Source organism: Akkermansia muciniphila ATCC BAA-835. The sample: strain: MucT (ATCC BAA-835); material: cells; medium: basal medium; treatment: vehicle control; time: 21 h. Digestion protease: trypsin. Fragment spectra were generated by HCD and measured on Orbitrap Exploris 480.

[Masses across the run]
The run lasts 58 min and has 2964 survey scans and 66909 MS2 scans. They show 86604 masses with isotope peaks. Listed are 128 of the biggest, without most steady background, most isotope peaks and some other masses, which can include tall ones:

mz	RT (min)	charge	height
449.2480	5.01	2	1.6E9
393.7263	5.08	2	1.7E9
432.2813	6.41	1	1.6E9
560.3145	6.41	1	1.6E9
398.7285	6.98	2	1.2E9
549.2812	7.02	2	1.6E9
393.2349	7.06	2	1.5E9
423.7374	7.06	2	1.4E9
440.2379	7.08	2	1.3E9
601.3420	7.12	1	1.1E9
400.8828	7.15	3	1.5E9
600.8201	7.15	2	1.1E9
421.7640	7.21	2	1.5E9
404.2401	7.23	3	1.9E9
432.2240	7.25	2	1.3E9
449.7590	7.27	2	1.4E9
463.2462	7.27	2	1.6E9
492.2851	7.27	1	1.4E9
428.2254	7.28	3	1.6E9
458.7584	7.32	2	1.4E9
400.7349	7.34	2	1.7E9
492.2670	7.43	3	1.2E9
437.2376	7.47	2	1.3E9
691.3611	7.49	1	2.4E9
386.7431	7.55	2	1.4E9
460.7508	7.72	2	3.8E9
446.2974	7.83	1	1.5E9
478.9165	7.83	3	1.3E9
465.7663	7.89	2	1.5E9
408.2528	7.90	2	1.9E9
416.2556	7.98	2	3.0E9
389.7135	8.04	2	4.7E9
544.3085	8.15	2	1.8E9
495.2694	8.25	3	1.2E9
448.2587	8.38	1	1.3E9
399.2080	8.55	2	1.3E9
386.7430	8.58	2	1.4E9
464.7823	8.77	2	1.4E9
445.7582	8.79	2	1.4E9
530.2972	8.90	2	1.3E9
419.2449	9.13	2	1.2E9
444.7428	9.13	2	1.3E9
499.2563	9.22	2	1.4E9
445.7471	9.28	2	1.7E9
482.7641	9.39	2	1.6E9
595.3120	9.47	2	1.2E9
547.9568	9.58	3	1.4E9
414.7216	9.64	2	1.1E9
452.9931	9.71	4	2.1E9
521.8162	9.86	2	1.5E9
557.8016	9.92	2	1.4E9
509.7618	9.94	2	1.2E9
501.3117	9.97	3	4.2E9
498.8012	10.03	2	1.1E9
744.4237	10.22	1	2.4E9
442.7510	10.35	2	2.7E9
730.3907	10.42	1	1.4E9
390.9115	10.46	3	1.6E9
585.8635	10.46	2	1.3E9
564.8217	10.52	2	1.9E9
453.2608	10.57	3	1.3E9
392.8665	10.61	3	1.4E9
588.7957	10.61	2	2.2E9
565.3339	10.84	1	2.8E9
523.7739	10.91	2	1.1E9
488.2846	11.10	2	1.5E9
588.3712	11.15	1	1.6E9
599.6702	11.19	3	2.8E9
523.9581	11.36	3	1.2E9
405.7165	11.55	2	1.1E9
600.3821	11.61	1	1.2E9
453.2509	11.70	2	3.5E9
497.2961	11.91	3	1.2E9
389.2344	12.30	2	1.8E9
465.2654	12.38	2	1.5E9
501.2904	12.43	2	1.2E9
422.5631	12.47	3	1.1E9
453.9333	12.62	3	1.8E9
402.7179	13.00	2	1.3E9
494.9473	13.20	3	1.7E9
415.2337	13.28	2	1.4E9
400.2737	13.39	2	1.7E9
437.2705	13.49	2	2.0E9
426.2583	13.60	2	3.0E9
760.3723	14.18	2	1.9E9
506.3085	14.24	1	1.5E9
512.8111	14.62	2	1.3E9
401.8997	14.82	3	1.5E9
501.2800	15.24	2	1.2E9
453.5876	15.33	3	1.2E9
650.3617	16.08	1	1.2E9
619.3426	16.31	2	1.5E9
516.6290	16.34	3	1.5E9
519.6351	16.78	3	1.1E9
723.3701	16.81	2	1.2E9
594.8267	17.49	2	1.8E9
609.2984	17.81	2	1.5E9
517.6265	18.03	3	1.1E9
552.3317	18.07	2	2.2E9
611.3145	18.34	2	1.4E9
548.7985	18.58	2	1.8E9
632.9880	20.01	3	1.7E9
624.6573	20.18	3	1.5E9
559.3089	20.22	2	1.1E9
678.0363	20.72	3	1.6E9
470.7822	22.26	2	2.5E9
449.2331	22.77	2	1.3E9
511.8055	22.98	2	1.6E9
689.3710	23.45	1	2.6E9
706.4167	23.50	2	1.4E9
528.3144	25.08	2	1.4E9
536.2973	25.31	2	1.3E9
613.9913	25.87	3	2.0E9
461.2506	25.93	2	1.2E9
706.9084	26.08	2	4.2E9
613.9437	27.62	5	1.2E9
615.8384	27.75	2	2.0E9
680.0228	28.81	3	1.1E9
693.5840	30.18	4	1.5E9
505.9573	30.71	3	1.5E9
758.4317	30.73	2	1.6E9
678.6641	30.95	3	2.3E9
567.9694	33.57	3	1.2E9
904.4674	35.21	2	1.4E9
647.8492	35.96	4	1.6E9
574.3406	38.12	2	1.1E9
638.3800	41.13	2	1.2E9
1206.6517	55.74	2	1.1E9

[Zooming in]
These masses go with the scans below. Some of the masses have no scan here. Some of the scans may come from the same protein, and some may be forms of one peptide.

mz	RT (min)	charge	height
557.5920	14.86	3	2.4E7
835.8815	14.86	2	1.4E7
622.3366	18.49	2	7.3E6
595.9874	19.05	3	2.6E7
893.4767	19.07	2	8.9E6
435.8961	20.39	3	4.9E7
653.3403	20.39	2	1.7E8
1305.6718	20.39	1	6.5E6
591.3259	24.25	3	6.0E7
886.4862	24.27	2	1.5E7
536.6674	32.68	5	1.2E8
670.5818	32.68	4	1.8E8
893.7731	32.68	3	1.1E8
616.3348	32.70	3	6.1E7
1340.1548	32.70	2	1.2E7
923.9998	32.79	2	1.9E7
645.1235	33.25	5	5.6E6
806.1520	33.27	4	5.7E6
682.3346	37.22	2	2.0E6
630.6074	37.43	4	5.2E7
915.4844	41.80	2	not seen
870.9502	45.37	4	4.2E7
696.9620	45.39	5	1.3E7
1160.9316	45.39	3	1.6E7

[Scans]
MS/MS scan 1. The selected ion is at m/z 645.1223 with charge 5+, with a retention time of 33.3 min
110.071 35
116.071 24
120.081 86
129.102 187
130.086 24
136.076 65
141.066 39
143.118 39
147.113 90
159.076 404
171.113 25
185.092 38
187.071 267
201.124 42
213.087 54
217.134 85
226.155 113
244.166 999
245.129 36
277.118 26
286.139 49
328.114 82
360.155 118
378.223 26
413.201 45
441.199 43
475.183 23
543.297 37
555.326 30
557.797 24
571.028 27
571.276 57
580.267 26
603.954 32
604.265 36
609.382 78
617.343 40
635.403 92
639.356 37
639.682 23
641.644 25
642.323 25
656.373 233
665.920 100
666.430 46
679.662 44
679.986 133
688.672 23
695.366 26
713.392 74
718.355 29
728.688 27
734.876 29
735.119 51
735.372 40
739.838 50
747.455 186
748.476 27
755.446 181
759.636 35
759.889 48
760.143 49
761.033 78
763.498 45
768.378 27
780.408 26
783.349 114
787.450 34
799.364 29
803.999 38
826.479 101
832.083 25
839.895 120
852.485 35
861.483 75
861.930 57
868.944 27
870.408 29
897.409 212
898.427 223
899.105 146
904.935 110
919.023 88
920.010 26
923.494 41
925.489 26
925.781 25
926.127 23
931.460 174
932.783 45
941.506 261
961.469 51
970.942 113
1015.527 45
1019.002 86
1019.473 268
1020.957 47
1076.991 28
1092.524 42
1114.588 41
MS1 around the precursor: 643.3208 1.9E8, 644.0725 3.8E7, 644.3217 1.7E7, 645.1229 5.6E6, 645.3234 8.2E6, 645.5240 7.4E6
ID: DAVTRLGLDPFDLSGETHRMHAMQLADPK
Confidence: 99%
Source protein: Non-specific serine/threonine protein kinase (Amuc_1769, B2UMN1)
Assigned peaks: 244.166: y2, 159.076: a2, 187.071: b2, 941.506: b9, 656.373: b6, 129.102: y1-H2O, 931.460: b25 3+, 360.155: int DPF, 226.155: y2-H2O, 904.935: y16 2+, 826.479: b8, 147.113: y1, 1019.002: y18 2+, 120.081: immonium F, 217.134: int PF-CO, 761.033: y20 3+, 713.392: b7, 571.276: y10 2+, 213.087: int DP, 961.469: y17 2+, 286.139: b3, 413.201: y4-NH3, 679.662: y18 3+, 201.124: int VT, 1092.524: y19 2+, 923.494: b9-H2O, 143.118: int AV-CO, 185.092: int DP-CO, 639.356: b6-NH3, 543.297: b5, 245.129: int PF, 110.071: immonium H, 799.364: y21 3+, 728.688: y19 3+, 768.378: y13 2+, 642.323: b18 3+, 171.113: int AV, 130.086: y1-NH3, 475.183: int DPFD

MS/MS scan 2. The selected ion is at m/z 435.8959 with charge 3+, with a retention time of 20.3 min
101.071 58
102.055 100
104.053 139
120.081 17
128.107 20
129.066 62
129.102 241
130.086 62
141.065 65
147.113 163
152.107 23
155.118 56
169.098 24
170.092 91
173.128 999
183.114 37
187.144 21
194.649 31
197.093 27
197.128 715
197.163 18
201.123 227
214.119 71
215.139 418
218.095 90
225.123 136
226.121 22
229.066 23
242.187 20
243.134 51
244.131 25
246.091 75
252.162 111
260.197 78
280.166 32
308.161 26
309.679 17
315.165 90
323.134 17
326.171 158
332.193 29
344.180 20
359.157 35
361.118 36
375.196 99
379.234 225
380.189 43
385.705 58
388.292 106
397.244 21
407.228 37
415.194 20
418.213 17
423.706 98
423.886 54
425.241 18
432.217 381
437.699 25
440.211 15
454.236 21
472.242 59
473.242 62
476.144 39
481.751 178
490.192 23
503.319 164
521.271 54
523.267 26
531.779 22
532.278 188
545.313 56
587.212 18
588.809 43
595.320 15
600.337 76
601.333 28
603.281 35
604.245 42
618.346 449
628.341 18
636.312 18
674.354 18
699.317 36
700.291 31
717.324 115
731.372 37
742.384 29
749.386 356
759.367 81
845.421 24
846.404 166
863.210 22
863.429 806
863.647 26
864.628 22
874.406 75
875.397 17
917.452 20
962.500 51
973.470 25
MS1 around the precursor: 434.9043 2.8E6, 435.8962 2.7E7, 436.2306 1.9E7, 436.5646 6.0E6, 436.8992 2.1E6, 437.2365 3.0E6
ID: ELTVNMDDKLK
Confidence: 99%
Source protein: Non-specific serine/threonine protein kinase (Amuc_1769, B2UMN1)
Assigned peaks: 173.128: int TV-CO, 863.429: y7, 618.346: y5, 215.139: a2, 432.217: y7 2+, 749.386: y6, 129.102: y1-H2O, 201.123: int TV, 532.278: y9 2+, 481.751: y8 2+, 846.404: y7-NH3, 503.319: y4, 147.113: y1, 326.171: b3-H2O, 104.053: immonium M, 225.123: b2-H2O, 252.162: y4 2+, 388.292: y3, 102.055: a1, 375.196: y6 2+, 423.706: y7-NH3 2+, 218.095: int NM-CO, 315.165: int TVN, 260.197: y2, 600.337: y5-H2O, 246.091: int NM, 214.119: int VN, 130.086: y1-NH3, 473.242: y8-NH3 2+, 472.242: int DDKL, 243.134: b2, 962.500: y8, 476.144: int NMDD, 731.372: y6-H2O, 183.114: int TV-H2O, 361.118: int NMD, 359.157: int DDK, 194.649: y3 2+, 523.267: y9-H2O 2+, 244.131: int DK, 845.421: y7-H2O, 242.187: y2-H2O, 344.180: b3, 425.241: b4-H2O, 309.679: y5 2+

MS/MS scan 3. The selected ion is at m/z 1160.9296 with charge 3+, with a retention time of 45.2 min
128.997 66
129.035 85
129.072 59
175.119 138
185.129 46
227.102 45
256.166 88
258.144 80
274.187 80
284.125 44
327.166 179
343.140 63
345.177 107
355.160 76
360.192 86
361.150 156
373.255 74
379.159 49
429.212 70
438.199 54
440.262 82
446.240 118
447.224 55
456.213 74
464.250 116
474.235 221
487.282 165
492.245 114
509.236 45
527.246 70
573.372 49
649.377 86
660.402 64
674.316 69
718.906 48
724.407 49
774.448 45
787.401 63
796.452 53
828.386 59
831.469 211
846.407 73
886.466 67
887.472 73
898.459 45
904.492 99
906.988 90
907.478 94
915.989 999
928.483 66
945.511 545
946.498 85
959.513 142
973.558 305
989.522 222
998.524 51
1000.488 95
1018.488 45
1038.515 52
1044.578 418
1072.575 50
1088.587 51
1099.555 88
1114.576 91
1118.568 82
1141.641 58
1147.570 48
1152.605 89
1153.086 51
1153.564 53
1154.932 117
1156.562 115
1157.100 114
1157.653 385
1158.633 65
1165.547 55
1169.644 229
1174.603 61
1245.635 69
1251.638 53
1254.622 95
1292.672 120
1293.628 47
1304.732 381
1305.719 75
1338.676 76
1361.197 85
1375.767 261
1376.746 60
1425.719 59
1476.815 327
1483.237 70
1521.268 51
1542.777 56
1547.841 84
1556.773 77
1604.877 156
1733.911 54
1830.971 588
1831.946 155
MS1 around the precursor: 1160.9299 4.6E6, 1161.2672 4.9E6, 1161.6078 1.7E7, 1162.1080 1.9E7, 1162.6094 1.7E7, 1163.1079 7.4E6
ID: FIREHLYPIPGLLEEMGFSYDPQVGAFKAR
Confidence: 90%
Source protein: Non-specific serine/threonine protein kinase (Amuc_1769, B2UMN1)
Assigned peaks: 973.558: y9, 1169.644: b9, 989.522: b17-H2O 2+, 831.469: b14-NH3 2+, 487.282: y9 2+, 959.513: b7, 175.119: y1, 1154.932: parent-H2O 3+, 1156.562: y21 2+, 904.492: b15 2+, 1254.622: b21 2+, 1152.605: b9-NH3, 649.377: y6, 1338.676: y12, 1305.719: b11-H2O, 1542.777: y14, 1251.638: y11, 796.452: b6, 998.524: b17 2+, 1088.587: y10, 718.906: b12 2+, 1147.570: y21-H2O 2+
Likely interfering peptide: SGISFPEGATAFLVNGNSSLVVR, charge 2, m/z 1161.60; its peaks: 258.144: b3, 274.187: y2, 345.177: b4, 373.255: y3, 492.245: b5, 573.372: y5, 660.402: y6, 774.448: y7, 945.511: y9, 1018.488: b11, 1044.578: y10, 1165.547: b12, 1304.732: y12, 1375.767: y13, 1476.815: y14, 1604.877: y16, 1733.911: y17, 1830.971: y18

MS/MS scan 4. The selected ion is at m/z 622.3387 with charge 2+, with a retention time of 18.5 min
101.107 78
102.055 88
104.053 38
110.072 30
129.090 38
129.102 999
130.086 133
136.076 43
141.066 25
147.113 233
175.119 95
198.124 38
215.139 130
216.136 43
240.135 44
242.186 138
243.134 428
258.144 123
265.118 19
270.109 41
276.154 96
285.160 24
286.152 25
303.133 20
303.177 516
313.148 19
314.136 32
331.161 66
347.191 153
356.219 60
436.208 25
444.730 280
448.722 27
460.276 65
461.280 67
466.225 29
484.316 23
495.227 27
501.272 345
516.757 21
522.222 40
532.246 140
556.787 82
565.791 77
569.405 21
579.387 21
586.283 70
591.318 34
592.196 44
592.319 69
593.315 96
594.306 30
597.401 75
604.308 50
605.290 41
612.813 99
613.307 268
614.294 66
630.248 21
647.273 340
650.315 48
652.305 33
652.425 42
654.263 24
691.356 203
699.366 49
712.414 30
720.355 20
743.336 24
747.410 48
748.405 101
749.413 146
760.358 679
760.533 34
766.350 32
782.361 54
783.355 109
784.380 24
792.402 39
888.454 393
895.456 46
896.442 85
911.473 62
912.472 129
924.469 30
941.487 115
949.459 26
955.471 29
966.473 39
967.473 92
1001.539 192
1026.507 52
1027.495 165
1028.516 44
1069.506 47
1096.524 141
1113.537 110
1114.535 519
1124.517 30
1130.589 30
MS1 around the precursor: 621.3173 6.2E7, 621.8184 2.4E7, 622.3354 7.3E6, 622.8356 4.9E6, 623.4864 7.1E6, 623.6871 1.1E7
ID: LEIKLDNDQR
Confidence: 99%
Source protein: Non-specific serine/threonine protein kinase (Amuc_1769, B2UMN1)
Assigned peaks: 760.358: y6, 303.177: y2, 243.134: b2, 888.454: y7, 501.272: y8 2+, 647.273: y5, 444.730: y7 2+, 1001.539: y8, 532.246: y4, 242.186: int IK, 215.139: a2, 941.487: b8, 175.119: y1, 102.055: immonium E, 556.787: y9-H2O 2+, 101.107: immonium K, 565.791: y9 2+, 597.401: b5, 356.219: b3, 924.469: b8-NH3, 1130.589: y9, 286.152: y2-NH3, 743.336: y6-NH3, 484.316: b4, 630.248: y5-NH3, 579.387: b5-H2O, 569.405: a5
Likely interfering peptide: KSDYGVMLAEK, charge 2, m/z 620.82; its peaks: 147.113: y1, 216.136: b2, 276.154: y2, 331.161: b3, 347.191: y3, 460.276: y4, 591.318: y5, 650.315: b6, 747.410: y7

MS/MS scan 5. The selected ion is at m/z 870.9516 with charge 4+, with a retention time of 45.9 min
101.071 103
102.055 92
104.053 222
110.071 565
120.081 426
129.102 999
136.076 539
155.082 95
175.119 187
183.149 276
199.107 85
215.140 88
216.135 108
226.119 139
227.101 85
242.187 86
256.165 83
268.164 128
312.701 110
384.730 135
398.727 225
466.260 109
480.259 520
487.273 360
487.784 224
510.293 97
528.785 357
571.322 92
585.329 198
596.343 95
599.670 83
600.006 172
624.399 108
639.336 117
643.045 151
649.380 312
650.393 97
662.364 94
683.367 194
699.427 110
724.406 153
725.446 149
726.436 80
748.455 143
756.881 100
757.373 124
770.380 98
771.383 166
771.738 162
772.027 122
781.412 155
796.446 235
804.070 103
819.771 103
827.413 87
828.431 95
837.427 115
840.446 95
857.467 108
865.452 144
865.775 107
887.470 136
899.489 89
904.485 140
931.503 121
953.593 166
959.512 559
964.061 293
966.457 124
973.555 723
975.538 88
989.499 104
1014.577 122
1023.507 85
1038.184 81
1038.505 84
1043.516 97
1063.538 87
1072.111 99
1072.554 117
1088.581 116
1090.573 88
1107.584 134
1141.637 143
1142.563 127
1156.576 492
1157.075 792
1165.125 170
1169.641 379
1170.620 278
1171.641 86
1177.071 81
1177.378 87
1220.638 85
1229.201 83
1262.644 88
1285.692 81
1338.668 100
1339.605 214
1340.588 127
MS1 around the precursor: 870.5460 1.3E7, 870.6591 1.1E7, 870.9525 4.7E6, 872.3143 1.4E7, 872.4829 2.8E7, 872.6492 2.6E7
The same neutral mass as scan 3, in a different charge state. Recurring here: scan 3's b9, b15 2+, y1, y6, y9, y10, y12 and y21 2+.
ID: FIREHLYPIPGLLEEMGFSYDPQVGAFKAR
Confidence: 90%
Source protein: Non-specific serine/threonine protein kinase (Amuc_1769, B2UMN1)
Assigned peaks: 1157.075: y21 2+ M+1, 973.555: y9, 110.071: immonium H, 959.512: b7, 136.076: immonium Y, 480.259: b7 2+, 1156.576: y21 2+, 120.081: immonium F, 1169.641: b9, 528.785: b8 2+, 649.380: y6, 796.446: b6, 398.727: b6 2+, 104.053: immonium M, 585.329: b9 2+, 683.367: b5, 175.119: y1, 771.383: y21 3+, 748.455: y7, 904.485: b15 2+, 226.119: int PQ, 268.164: int IPG, 966.457: y17 2+, 639.336: int PGLLEE, 1088.581: y10, 101.071: immonium Q, 1338.668: y12, 510.293: int PGLLE, 155.082: int PG, 662.364: b11 2+, 102.055: immonium E, 1063.538: b18-NH3 2+

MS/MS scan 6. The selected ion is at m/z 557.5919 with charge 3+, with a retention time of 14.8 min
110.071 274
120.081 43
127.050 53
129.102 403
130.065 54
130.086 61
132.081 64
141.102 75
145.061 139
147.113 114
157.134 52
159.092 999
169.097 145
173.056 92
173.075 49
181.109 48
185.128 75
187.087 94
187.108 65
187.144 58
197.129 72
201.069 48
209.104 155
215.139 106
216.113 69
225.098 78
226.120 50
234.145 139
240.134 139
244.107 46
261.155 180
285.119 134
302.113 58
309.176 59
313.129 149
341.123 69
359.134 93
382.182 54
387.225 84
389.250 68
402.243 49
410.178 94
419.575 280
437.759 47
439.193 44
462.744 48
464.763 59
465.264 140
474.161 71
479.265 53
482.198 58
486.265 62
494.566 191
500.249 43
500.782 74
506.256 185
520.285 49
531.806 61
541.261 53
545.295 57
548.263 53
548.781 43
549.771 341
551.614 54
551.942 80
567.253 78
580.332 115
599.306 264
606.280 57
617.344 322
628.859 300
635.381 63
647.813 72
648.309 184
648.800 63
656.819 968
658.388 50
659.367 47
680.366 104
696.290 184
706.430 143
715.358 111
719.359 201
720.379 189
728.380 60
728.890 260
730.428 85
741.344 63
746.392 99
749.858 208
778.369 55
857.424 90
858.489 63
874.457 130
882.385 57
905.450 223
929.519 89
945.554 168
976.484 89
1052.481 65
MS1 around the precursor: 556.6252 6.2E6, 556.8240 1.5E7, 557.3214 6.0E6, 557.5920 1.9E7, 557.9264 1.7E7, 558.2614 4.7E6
ID: DGWDVSHQEPMKNK
Confidence: 99%
Source protein: Non-specific serine/threonine protein kinase (Amuc_1769, B2UMN1)
Assigned peaks: 159.092: immonium W, 656.819: y11 2+, 129.102: y1-H2O, 549.771: y9 2+, 617.344: y5, 110.071: immonium H, 599.306: y10 2+, 749.858: y12 2+, 506.256: y8 2+, 648.309: y11-NH3 2+, 261.155: y2, 169.097: int VS-H2O, 145.061: a2, 147.113: y1, 746.392: y6, 359.134: b3, 173.056: b2, 857.424: y7-NH3, 225.098: int SH, 647.813: y11-H2O 2+, 474.161: b4, 341.123: b3-H2O, 216.113: int GW-CO, 389.250: y3, 187.108: int VS, 741.344: y12-NH3 2+, 130.086: y1-NH3, 728.380: y6-H2O, 309.176: y5 2+, 302.113: int WD, 482.198: int SHQE, 778.369: y13 2+, 541.261: y9-NH3 2+, 520.285: y4, 244.107: int GW, 439.193: int DVSH

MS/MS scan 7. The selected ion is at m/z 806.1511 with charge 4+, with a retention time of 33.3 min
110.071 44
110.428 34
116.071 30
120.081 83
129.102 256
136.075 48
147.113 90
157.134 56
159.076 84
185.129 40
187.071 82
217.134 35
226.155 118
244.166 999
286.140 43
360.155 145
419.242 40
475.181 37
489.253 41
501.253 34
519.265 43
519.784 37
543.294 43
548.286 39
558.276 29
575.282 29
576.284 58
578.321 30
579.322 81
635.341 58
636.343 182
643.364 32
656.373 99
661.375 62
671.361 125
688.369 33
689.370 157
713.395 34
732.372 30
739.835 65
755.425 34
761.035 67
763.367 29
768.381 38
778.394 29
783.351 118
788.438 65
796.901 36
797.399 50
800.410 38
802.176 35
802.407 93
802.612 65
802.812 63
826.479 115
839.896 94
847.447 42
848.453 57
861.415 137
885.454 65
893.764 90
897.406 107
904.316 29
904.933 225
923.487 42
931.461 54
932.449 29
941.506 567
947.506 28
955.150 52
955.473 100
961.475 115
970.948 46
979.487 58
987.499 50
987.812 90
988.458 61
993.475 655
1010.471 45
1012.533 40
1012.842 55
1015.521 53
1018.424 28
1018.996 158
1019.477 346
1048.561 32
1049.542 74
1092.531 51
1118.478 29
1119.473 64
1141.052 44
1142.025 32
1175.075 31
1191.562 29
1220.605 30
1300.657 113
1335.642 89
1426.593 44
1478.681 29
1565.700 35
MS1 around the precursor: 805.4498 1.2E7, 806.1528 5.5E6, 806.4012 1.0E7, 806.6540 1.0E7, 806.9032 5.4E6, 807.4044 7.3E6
Same neutral mass as scan 1, in a different charge state and at about the same time. Recurring here: that scan's y1, y2, y13 2+, y16 2+, y17 2+, y18 2+, y19 2+ and y20 3+.
ID: DAVTRLGLDPFDLSGETHRMHAMQLADPK
Confidence: 99%
Source protein: Non-specific serine/threonine protein kinase (Amuc_1769, B2UMN1)
Assigned peaks: 244.166: y2, 993.475: b27 3+, 941.506: b9, 129.102: y1-H2O, 904.933: y16 2+, 1018.996: y18 2+, 360.155: int DPF, 861.415: y15 2+, 226.155: y2-H2O, 961.475: y17 2+, 826.479: b8, 1300.657: b12, 656.373: b6, 802.407: y7, 147.113: y1, 893.764: b24 3+, 159.076: a2, 120.081: immonium F, 187.071: b2, 761.035: y20 3+, 979.487: y26 3+, 157.134: int LA-CO, 931.461: b25 3+, 955.150: b26 3+, 1092.531: y19 2+, 1010.471: y18-NH3 2+, 110.071: immonium H, 1141.052: y20 2+, 543.294: b5, 286.140: b3, 923.487: b9-H2O, 185.129: int LA, 768.381: y13 2+, 475.181: int DPFD, 519.784: b10 2+, 713.395: b7, 1175.075: b21 2+

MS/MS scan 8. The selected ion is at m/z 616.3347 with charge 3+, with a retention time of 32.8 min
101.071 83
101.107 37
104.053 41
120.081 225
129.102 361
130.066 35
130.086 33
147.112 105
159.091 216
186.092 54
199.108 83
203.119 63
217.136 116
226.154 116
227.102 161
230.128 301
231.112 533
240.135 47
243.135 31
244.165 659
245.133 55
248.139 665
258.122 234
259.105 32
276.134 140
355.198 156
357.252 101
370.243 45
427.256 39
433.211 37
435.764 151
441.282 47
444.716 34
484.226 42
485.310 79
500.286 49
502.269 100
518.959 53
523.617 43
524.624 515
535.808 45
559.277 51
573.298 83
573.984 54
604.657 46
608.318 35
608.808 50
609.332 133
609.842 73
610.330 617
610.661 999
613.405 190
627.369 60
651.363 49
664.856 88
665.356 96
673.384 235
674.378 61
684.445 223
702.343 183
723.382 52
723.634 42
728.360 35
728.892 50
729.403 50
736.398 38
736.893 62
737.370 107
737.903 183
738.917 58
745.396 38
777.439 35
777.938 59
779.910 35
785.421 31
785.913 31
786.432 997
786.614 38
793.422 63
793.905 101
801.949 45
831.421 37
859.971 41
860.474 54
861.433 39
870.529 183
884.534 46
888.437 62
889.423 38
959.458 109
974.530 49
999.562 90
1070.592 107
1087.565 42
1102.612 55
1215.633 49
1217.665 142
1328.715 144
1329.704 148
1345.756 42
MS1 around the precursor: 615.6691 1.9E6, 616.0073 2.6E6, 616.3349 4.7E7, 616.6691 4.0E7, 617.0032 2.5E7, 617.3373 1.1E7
ID: QFPEKFAEWAKQLPK
Confidence: 99%
Source protein: Non-specific serine/threonine protein kinase (Amuc_1769, B2UMN1)
Assigned peaks: 610.661: parent-NH3 3+, 786.432: y13 2+, 248.139: a2, 244.165: y2, 610.330: parent-H2O 3+, 524.624: y13 3+, 129.102: y1-H2O, 673.384: y11 2+, 258.122: b2-H2O, 120.081: immonium F, 684.445: y6, 159.091: immonium W, 613.405: y5, 870.529: y7, 702.343: int PEKFAE, 737.903: y12 2+, 227.102: int PE, 355.198: int PEK, 435.764: y7 2+, 1328.715: y11-NH3, 1217.665: y10, 276.134: b2, 609.332: y10 2+, 226.154: y2-H2O, 959.458: b8-H2O, 737.370: b12-NH3 2+, 1070.592: y9, 147.112: y1, 357.252: y3, 793.905: b13-NH3 2+, 502.269: int FPEK, 999.562: y8, 199.108: int PE-CO, 101.071: a1, 485.310: y4, 793.422: b13-H2O 2+, 777.938: y13-H2O 2+ M+1, 860.474: y14 2+ M+1, 729.403: y12-NH3 2+, 728.892: y12-H2O 2+, 500.286: y8 2+, 441.282: int AKQL, 370.243: int KQL, 535.808: y9 2+, 484.226: b4-H2O, 1345.756: y11, 859.971: y14 2+, 427.256: y7-NH3 2+, 101.107: immonium K, 777.439: y13-H2O 2+, 130.086: y1-NH3, 259.105: b2-NH3

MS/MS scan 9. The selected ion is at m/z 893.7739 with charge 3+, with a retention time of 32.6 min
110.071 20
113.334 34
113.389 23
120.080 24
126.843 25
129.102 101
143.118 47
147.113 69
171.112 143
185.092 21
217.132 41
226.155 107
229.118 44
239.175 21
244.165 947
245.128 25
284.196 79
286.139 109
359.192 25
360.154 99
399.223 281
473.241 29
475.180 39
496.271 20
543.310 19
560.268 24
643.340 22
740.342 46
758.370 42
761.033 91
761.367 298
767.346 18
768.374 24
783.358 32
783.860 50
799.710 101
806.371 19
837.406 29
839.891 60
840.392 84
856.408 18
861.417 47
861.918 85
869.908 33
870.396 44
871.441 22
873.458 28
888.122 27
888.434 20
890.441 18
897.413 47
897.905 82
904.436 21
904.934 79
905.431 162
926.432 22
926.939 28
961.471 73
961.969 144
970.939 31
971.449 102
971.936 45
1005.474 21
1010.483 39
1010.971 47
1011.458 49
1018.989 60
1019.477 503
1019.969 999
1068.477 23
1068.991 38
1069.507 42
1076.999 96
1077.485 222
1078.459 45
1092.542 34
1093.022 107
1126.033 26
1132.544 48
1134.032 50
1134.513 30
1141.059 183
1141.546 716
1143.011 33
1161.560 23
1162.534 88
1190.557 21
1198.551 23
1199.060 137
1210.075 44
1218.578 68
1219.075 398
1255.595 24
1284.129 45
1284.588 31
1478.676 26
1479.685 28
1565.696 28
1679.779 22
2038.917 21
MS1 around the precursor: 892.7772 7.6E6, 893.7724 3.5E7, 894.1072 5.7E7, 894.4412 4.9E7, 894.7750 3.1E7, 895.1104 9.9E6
Relative to scan 1, the neutral mass is about 542.28 Da lighter. The peaks in common include scan 1's y1, y2, y13 2+, y16 2+, y17 2+ and y18 2+. Moved by the same mass: scan 1's b7 to 171.112 (b2 here), b8 to 284.196 (b3 here), b9 to 399.223 (b4 here).
ID: LGLDPFDLSGETHRMHAMQLADPK
Confidence: 99%
Source protein: Non-specific serine/threonine protein kinase (Amuc_1769, B2UMN1)
Assigned peaks: 244.165: y2, 1141.546: y10, 761.367: b14-NH3 2+, 399.223: b4, 1141.059: y20 2+, 905.431: y16 2+ M+1, 961.969: y17 2+ M+1, 171.112: b2, 286.139: int GLD, 226.155: y2-H2O, 129.102: y1-H2O, 360.154: int DPF, 861.918: y15 2+ M+1, 284.196: b3, 904.934: y16 2+, 961.471: y17 2+, 147.113: y1, 1218.578: b22 2+, 1018.989: y18 2+, 1132.544: y20-NH3 2+, 861.417: y15 2+, 143.118: a2, 1210.075: b22-NH3 2+, 758.370: b7, 475.180: int DPFD, 1010.483: y18-NH3 2+, 1068.991: b19 2+, 473.241: int LDPF, 873.458: y8, 359.192: y3, 560.268: int PFDLS, 768.374: y13 2+, 120.080: immonium F, 1198.551: y21 2+, 643.340: b6, 871.441: b8, 110.071: immonium H, 496.271: b5, 543.310: y5, 856.408: y8-NH3

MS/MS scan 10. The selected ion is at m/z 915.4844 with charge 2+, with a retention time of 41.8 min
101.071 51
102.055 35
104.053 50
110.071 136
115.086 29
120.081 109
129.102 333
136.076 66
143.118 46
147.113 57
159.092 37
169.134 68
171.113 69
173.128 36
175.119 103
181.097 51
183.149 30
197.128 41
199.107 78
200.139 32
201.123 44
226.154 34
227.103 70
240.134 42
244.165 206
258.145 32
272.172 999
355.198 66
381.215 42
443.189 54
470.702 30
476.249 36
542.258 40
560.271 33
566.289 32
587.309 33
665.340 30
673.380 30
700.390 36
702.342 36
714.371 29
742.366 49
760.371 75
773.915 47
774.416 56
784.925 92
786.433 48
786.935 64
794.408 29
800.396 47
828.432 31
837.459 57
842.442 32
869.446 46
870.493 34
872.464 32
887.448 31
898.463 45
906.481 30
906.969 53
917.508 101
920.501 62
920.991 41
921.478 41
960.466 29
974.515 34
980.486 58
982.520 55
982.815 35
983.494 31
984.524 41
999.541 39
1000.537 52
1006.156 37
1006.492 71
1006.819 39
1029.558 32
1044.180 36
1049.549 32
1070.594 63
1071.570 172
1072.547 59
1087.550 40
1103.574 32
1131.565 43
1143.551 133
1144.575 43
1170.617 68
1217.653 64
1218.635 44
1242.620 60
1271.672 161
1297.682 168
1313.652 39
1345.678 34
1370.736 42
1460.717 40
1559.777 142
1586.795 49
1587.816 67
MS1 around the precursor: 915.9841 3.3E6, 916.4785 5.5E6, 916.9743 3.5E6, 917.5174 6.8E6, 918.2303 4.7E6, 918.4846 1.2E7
Against scan 8, this peptide measures about 17.03 Da lighter. Shared peaks include scan 8's y1, y2, y9, y10, y11 2+ and y13 2+.
ID: (-17.03)-QFPEKFAEWAKQLPK
Confidence: 90%
Source protein: Non-specific serine/threonine protein kinase (Amuc_1769, B2UMN1)
Assigned peaks: 129.102: y1-H2O, 244.165: y2, 120.081: immonium F, 760.371: b6, 786.935: y13 2+ M+1, 1217.653: y10, 1070.594: y9, 147.113: y1, 982.520: y8-NH3, 906.969: parent-NH3 2+, 101.071: immonium Q, 742.366: b6-H2O, 1586.795: b13, 786.433: y13 2+, 159.092: immonium W, 102.055: immonium E, 226.154: y2-H2O, 1345.678: b11, 842.442: b14 2+, 673.380: y11 2+, 906.481: parent-H2O 2+
Likely interfering peptide: FDPTVTVSFHLTVDPR, charge 2, m/z 915.97; its peaks: 175.119: y1, 272.172: y2, 560.271: b5, 837.459: y7, 984.524: y8, 1271.672: y11, 1370.736: y12, 1559.777: b14

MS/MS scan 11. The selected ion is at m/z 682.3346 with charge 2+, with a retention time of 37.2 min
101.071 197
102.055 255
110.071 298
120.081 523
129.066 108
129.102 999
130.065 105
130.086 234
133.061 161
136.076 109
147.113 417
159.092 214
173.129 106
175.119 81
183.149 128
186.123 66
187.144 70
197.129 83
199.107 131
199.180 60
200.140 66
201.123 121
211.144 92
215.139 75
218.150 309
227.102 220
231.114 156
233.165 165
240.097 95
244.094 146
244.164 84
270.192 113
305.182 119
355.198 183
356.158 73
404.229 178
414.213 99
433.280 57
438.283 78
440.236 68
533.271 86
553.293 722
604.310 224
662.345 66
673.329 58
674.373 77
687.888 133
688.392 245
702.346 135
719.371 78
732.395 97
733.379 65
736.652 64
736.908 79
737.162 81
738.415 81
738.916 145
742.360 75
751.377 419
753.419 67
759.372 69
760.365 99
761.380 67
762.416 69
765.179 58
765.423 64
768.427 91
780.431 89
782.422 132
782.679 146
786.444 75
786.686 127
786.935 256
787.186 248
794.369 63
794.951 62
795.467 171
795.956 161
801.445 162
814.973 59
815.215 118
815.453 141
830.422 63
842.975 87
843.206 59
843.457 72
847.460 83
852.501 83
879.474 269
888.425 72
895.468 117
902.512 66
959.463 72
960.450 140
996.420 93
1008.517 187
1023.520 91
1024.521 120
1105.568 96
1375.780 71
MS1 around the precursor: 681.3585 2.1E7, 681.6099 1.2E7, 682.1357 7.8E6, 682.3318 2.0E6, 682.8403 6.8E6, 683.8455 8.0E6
Relative to scan 10, the neutral mass is about 466.30 Da lighter. The peaks in common include that scan's b6 and y1. Shifted by that mass, divided by the ion's charge: scan 10's y11 2+ to 440.236 (y7 2+ here), y13 2+ to 553.293 (y9 2+ here).
ID: (-17.03)-QFPEKFAEWAK
Confidence: 90%
Source protein: Non-specific serine/threonine protein kinase (Amuc_1769, B2UMN1)
Assigned peaks: 129.102: y1-H2O, 553.293: y9 2+, 120.081: immonium F, 751.377: y6, 147.113: y1, 218.150: y2, 879.474: y7, 102.055: immonium E, 130.086: y1-NH3, 604.310: y5, 159.092: immonium W, 101.071: immonium Q, 1008.517: y8, 355.198: int PEK, 404.229: y3, 231.114: a2, 960.450: b8, 702.346: int PEKFAE, 201.123: y2-NH3, 760.365: b6, 1105.568: y9, 533.271: y4, 742.360: b6-H2O, 356.158: b3, 440.236: y7 2+, 200.140: y2-H2O, 673.329: parent-H2O 2+
Likely interfering peptide: RIPADQVDQLLTPIFDREAIKSAK, charge 4, m/z 681.88; its peaks: 270.192: b2, 305.182: y3, 433.280: y4, 438.283: b4, 780.431: b7, 895.468: b8, 1023.520: b9

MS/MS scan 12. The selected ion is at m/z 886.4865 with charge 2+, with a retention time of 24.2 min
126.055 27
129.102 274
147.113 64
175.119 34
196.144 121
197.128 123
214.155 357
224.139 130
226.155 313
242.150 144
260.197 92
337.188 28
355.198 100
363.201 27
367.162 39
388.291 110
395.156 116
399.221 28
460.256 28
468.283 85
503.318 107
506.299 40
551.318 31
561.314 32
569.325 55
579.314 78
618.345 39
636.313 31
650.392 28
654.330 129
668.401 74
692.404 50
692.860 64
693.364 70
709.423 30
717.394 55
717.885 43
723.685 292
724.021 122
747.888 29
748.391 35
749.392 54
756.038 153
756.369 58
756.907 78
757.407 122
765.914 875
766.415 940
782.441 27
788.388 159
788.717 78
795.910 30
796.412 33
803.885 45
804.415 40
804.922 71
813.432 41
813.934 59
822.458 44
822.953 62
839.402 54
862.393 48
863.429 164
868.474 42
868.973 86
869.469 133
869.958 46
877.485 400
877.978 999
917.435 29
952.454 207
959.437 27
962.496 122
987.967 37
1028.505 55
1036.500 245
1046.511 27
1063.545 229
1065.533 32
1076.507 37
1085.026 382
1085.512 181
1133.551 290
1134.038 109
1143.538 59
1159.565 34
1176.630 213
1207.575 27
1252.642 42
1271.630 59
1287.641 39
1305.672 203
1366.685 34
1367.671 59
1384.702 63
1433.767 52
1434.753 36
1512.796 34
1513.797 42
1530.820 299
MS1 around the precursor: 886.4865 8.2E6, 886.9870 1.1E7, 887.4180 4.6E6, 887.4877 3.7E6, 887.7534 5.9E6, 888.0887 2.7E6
Relative to scan 2, this peptide measures about 466.29 Da heavier. Shared peaks include scan 2's y1, y2, y3, y4, y5, y6, y7 and y8. Shifted by that mass: that scan's b2 to 709.423 (b6 here).
ID: QLPKELTVNMDDKLK
Confidence: 99%
Source protein: Non-specific serine/threonine protein kinase (Amuc_1769, B2UMN1)
Assigned peaks: 877.978: parent-NH3 2+, 766.415: y13 2+ M+1, 765.914: y13 2+, 877.485: parent-H2O 2+, 214.155: a2, 226.155: int PK, 1530.820: y13, 129.102: y1-H2O, 1063.545: y9, 1176.630: y10, 1305.672: y11, 863.429: y7, 242.150: b2, 224.139: b2-H2O, 962.496: y8, 757.407: y13-NH3 2+, 388.291: y3, 503.318: y4, 355.198: int PKE, 260.197: y2, 468.283: int LPKE, 579.314: b5-NH3, 756.907: y13-H2O 2+, 668.401: int PKELTV, 804.922: b14-NH3 2+, 147.113: y1, 822.953: y14 2+ M+1, 813.934: b14 2+ M+1, 717.394: y12 2+, 749.392: y6, 1433.767: y12, 692.404: b6-NH3, 822.458: y14 2+, 1513.797: y13-NH3, 813.432: b14 2+, 618.345: y5, 748.391: b13-H2O 2+ M+1, 709.423: b6, 747.888: b13-H2O 2+, 337.188: int PKE-H2O, 1046.511: y9-NH3

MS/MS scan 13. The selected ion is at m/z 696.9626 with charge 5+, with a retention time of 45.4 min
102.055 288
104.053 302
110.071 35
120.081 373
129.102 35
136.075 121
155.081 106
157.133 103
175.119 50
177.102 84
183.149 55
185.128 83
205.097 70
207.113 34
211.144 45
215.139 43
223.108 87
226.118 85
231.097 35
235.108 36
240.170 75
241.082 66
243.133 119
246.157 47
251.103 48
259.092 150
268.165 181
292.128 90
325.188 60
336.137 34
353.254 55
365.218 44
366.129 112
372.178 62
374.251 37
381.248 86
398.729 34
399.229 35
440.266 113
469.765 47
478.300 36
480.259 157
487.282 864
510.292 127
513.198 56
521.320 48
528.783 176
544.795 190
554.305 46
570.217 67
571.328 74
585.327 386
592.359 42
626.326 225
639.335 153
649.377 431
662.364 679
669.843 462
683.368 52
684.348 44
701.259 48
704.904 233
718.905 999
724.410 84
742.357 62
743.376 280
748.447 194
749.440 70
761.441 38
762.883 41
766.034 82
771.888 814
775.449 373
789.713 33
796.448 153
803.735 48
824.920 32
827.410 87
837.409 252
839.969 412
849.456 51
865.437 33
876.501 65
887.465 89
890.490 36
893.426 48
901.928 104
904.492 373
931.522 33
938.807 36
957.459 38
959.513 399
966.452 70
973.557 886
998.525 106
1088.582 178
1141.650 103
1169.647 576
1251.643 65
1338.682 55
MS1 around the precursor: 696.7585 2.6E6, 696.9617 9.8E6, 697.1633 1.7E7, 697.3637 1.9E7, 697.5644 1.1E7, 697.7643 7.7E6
Same neutral mass as scan 5, at another charge and at about the same time. The peaks in common include scan 5's b15 2+, y1, y6, y7, y9, y10, y12 and y17 2+.
ID: FIREHLYPIPGLLEEMGFSYDPQVGAFKAR
Confidence: 99%
Source protein: Non-specific serine/threonine protein kinase (Amuc_1769, B2UMN1)
Assigned peaks: 718.905: b12 2+, 973.557: y9, 487.282: y9 2+, 771.888: y14 2+, 662.364: b11 2+, 1169.647: b9, 669.843: y12 2+, 649.377: y6, 839.969: b14 2+, 959.513: b7, 585.327: b9 2+, 120.081: immonium F, 775.449: b13 2+, 904.492: b15 2+, 104.053: immonium M, 102.055: immonium E, 743.376: y13 2+, 837.409: y15 2+, 626.326: y11 2+, 748.447: y7, 544.795: y10 2+, 268.165: int IPG, 1088.582: y10, 528.783: b8 2+, 480.259: b7 2+, 639.335: int PGLLEE, 796.448: b6, 259.092: int EE, 510.292: int PGLLE, 136.075: immonium Y, 243.133: int LE, 366.129: int SYD, 998.525: b17 2+, 155.081: int PG, 901.928: y16 2+, 1141.650: a9, 292.128: int GFS, 223.108: int SY-CO, 381.248: int IPGL, 226.118: int PQ, 177.102: int GF-CO, 205.097: int GF, 966.452: y17 2+, 241.082: int EE-H2O, 876.501: y8, 1251.643: y11, 372.178: int LEE, 325.188: int PQV, 513.198: int FSYD, 1338.682: y12, 183.149: int PI-CO, 683.368: b5, 175.119: y1, 893.426: y16-NH3 2+, 521.320: y4, 251.103: int SY, 246.157: y2, 211.144: int PI, 365.218: int PIPG, 215.139: int LE-CO, 592.359: y5, 762.883: y14-H2O 2+, 374.251: y3, 478.300: int PIPGL, 235.108: int FS, 110.071: immonium H, 231.097: int EE-CO, 207.113: int FS-CO, 336.137: int MGF, 398.729: b6 2+

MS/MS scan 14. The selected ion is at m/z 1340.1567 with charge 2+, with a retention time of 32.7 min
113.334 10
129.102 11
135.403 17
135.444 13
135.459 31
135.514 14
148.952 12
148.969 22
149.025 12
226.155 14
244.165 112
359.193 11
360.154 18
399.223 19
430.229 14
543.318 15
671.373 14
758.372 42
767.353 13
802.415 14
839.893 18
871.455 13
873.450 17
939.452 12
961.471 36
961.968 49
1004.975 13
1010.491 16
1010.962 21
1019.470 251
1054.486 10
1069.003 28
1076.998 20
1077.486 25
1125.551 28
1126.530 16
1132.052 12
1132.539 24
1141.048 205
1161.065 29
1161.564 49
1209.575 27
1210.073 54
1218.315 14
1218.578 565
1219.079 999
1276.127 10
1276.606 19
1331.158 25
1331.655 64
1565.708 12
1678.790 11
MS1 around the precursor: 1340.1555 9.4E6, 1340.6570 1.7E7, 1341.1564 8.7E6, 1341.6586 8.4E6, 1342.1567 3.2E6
The same neutral mass as scan 9, in a different charge state and at about the same time. Shared peaks include that scan's b19 2+, b22 2+, y2, y3, y5, y8, y17 2+ and y20 2+.
ID: LGLDPFDLSGETHRMHAMQLADPK
Confidence: 90%
Source protein: Non-specific serine/threonine protein kinase (Amuc_1769, B2UMN1)
Assigned peaks: 1219.079: b22 2+ M+1, 1218.578: b22 2+, 1141.048: y20 2+, 244.165: y2, 1331.655: parent-NH3 2+, 1210.073: b22-NH3 2+, 1161.564: b21 2+ M+1, 961.968: y17 2+ M+1, 758.372: b7, 961.471: y17 2+, 1161.065: b21 2+, 1069.003: b19 2+, 1125.551: b20 2+, 1209.575: b22-H2O 2+, 1331.158: parent-H2O 2+, 1132.539: y20-NH3 2+, 399.223: b4, 360.154: int DPF, 873.450: y8, 1126.530: b11-H2O, 543.318: y5, 430.229: y4, 226.155: y2-H2O, 671.373: y6, 802.415: y7, 1004.975: b18 2+, 871.455: b8, 939.452: b17 2+, 1132.052: y20-H2O 2+, 359.193: y3, 129.102: y1-H2O

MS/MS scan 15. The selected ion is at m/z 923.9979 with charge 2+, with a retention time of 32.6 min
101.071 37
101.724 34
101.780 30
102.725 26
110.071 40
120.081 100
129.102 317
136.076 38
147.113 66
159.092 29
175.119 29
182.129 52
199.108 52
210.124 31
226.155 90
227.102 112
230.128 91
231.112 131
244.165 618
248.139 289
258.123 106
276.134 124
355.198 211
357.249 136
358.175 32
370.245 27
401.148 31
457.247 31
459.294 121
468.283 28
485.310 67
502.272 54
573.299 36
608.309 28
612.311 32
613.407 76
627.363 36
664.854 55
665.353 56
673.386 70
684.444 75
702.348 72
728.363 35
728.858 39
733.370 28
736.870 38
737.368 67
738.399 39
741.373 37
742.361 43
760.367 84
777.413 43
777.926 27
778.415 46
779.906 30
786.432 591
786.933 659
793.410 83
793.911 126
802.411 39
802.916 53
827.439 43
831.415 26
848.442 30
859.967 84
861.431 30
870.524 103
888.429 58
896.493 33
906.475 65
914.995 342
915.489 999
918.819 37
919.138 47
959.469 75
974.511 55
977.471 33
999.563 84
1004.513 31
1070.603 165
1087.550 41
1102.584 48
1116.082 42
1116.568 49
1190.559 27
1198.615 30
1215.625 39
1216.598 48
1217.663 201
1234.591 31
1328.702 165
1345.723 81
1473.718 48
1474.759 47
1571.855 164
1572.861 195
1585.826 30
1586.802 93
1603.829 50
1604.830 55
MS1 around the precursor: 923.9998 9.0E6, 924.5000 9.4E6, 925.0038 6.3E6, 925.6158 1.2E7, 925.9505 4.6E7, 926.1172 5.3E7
Same neutral mass as scan 8, at another charge and at about the same time. Recurring here: scan 8's y6, y7, y8, y9, y10, y11 2+, y13 2+ and y14 2+.
ID: QFPEKFAEWAKQLPK
Confidence: 99%
Source protein: Non-specific serine/threonine protein kinase (Amuc_1769, B2UMN1)
Assigned peaks: 915.489: parent-NH3 2+, 786.933: y13 2+ M+1, 244.165: y2, 786.432: y13 2+, 914.995: parent-H2O 2+, 129.102: y1-H2O, 248.139: a2, 355.198: int PEK, 1217.663: y10, 1572.861: y13 M+1, 1070.603: y9, 1571.855: y13, 357.249: y3, 793.911: b13-NH3 2+, 276.134: b2, 227.102: int PE, 258.123: b2-H2O, 870.524: y7, 120.081: immonium F, 1586.802: b13-NH3, 226.155: y2-H2O, 859.967: y14 2+, 760.367: b6-NH3, 999.563: y8, 793.410: b13-H2O 2+, 613.407: y5, 959.469: b8-H2O, 684.444: y6, 702.348: int PEKFAE, 673.386: y11 2+, 737.368: b12-NH3 2+, 485.310: y4, 147.113: y1, 1604.830: b13 M+1, 802.916: b13 2+ M+1, 199.108: int PE-CO, 1603.829: b13, 1473.718: b12-NH3, 802.411: b13 2+, 736.870: b12-H2O 2+, 101.071: a1, 573.299: int PEKFA, 977.471: b8, 612.311: b5-H2O, 1234.591: b10, 848.442: b7, 1585.826: b13-H2O, 159.092: immonium W, 468.283: y4-NH3, 370.245: int KQL, 777.926: y13-NH3 2+, 831.415: b7-NH3

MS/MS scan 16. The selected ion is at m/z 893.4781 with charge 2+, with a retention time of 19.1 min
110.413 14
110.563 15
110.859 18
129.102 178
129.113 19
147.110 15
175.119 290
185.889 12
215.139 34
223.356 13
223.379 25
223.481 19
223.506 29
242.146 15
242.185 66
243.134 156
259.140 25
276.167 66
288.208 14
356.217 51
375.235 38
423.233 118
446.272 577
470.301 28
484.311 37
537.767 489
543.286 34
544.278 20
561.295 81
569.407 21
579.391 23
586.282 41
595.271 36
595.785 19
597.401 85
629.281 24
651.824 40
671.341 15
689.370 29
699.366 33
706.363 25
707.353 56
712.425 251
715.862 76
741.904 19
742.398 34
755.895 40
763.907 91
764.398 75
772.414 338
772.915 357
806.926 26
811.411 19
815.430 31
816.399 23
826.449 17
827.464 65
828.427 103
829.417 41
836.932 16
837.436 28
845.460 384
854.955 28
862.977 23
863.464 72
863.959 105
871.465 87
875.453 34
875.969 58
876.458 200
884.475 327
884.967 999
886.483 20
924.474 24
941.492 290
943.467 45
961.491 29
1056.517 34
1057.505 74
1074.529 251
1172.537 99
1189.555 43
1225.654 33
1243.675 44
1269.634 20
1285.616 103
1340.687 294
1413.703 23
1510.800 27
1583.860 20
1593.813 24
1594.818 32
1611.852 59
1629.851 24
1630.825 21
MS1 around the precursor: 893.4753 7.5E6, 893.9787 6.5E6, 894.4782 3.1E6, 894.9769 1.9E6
Compared with scan 4, this peptide measures about 542.28 Da heavier. The peaks in common include scan 4's b2, b3, b4, b5, b8 and y1. Shifted by that mass, divided by the ion's charge: scan 4's y2 to 845.460 (y7 here), y4 to 1074.529 (y9 here), y5 to 1189.555 (y10 here), y7 2+ to 715.862 (y12 2+ here), y8 2+ to 772.414 (y13 2+ here).
ID: LEIKLDNDQRDAVTR
Confidence: 99%
Source protein: Non-specific serine/threonine protein kinase (Amuc_1769, B2UMN1)
Assigned peaks: 884.967: parent-NH3 2+, 446.272: y4, 537.767: y9 2+, 845.460: y7, 772.915: y13 2+ M+1, 772.414: y13 2+, 884.475: parent-H2O 2+, 1340.687: b11, 175.119: y1, 941.492: b8, 712.425: b6, 1074.529: y9, 243.134: b2, 423.233: y7 2+, 1285.616: y11-NH3, 828.427: y7-NH3, 1172.537: y10-NH3, 763.907: y13-NH3 2+, 597.401: b5, 561.295: y5, 715.862: y12 2+, 1057.505: y9-NH3, 242.185: int IK, 276.167: y2, 1611.852: b14, 707.353: y12-NH3 2+, 356.217: b3, 943.467: y8-NH3, 1189.555: y10, 586.282: y10-H2O 2+, 755.895: b13 2+, 651.824: y11 2+, 375.235: y3, 484.311: b4, 1056.517: y9-H2O, 215.139: a2, 543.286: y5-H2O, 1225.654: b10, 1594.818: b14-NH3, 470.301: int IKLD, 837.436: y14 2+ M+1, 1510.800: b13, 259.140: y2-NH3, 706.363: b12 2+, 1593.813: b14-H2O, 924.474: b8-NH3, 579.391: b5-H2O, 1413.703: y12-NH3, 544.278: y5-NH3, 129.113: immonium R, 836.932: y14 2+

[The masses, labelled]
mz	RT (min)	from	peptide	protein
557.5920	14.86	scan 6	DGWDVSHQEPMKNK	Non-specific serine/threonine protein kinase (B2UMN1)
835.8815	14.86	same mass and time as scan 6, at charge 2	DGWDVSHQEPMKNK	Non-specific serine/threonine protein kinase (B2UMN1)
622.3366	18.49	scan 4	LEIKLDNDQR	Non-specific serine/threonine protein kinase (B2UMN1)
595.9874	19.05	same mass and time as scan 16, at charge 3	LEIKLDNDQRDAVTR	Non-specific serine/threonine protein kinase (B2UMN1)
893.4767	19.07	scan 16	LEIKLDNDQRDAVTR	Non-specific serine/threonine protein kinase (B2UMN1)
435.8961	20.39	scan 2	ELTVNMDDKLK	Non-specific serine/threonine protein kinase (B2UMN1)
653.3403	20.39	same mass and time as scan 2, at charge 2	ELTVNMDDKLK	Non-specific serine/threonine protein kinase (B2UMN1)
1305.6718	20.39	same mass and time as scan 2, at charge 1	ELTVNMDDKLK	Non-specific serine/threonine protein kinase (B2UMN1)
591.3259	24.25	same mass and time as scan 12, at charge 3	QLPKELTVNMDDKLK	Non-specific serine/threonine protein kinase (B2UMN1)
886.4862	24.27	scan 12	QLPKELTVNMDDKLK	Non-specific serine/threonine protein kinase (B2UMN1)
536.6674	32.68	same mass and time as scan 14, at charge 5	LGLDPFDLSGETHRMHAMQLADPK	Non-specific serine/threonine protein kinase (B2UMN1)
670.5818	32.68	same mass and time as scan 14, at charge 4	LGLDPFDLSGETHRMHAMQLADPK	Non-specific serine/threonine protein kinase (B2UMN1)
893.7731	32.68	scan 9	LGLDPFDLSGETHRMHAMQLADPK	Non-specific serine/threonine protein kinase (B2UMN1)
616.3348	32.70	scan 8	QFPEKFAEWAKQLPK	Non-specific serine/threonine protein kinase (B2UMN1)
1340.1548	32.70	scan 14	LGLDPFDLSGETHRMHAMQLADPK	Non-specific serine/threonine protein kinase (B2UMN1)
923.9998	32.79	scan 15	QFPEKFAEWAKQLPK	Non-specific serine/threonine protein kinase (B2UMN1)
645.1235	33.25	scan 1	DAVTRLGLDPFDLSGETHRMHAMQLADPK	Non-specific serine/threonine protein kinase (B2UMN1)
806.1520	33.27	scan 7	DAVTRLGLDPFDLSGETHRMHAMQLADPK	Non-specific serine/threonine protein kinase (B2UMN1)
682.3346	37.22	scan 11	(-17.03)-QFPEKFAEWAK	Non-specific serine/threonine protein kinase (B2UMN1)
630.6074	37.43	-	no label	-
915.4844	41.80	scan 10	(-17.03)-QFPEKFAEWAKQLPK	Non-specific serine/threonine protein kinase (B2UMN1)
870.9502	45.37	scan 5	FIREHLYPIPGLLEEMGFSYDPQVGAFKAR	Non-specific serine/threonine protein kinase (B2UMN1)
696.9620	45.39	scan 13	FIREHLYPIPGLLEEMGFSYDPQVGAFKAR	Non-specific serine/threonine protein kinase (B2UMN1)
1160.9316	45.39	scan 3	FIREHLYPIPGLLEEMGFSYDPQVGAFKAR	Non-specific serine/threonine protein kinase (B2UMN1)

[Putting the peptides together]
- Scans 1, 2, 3, 4, 5, 6, 7, 8, 9, 10, 11, 12, 13, 14, 15 and 16: 10 peptides of Non-specific serine/threonine protein kinase (Amuc_1769, B2UMN1). These scans cover residues 488-501, 506-535, 539-564 and 626-664 of its 1171 residues.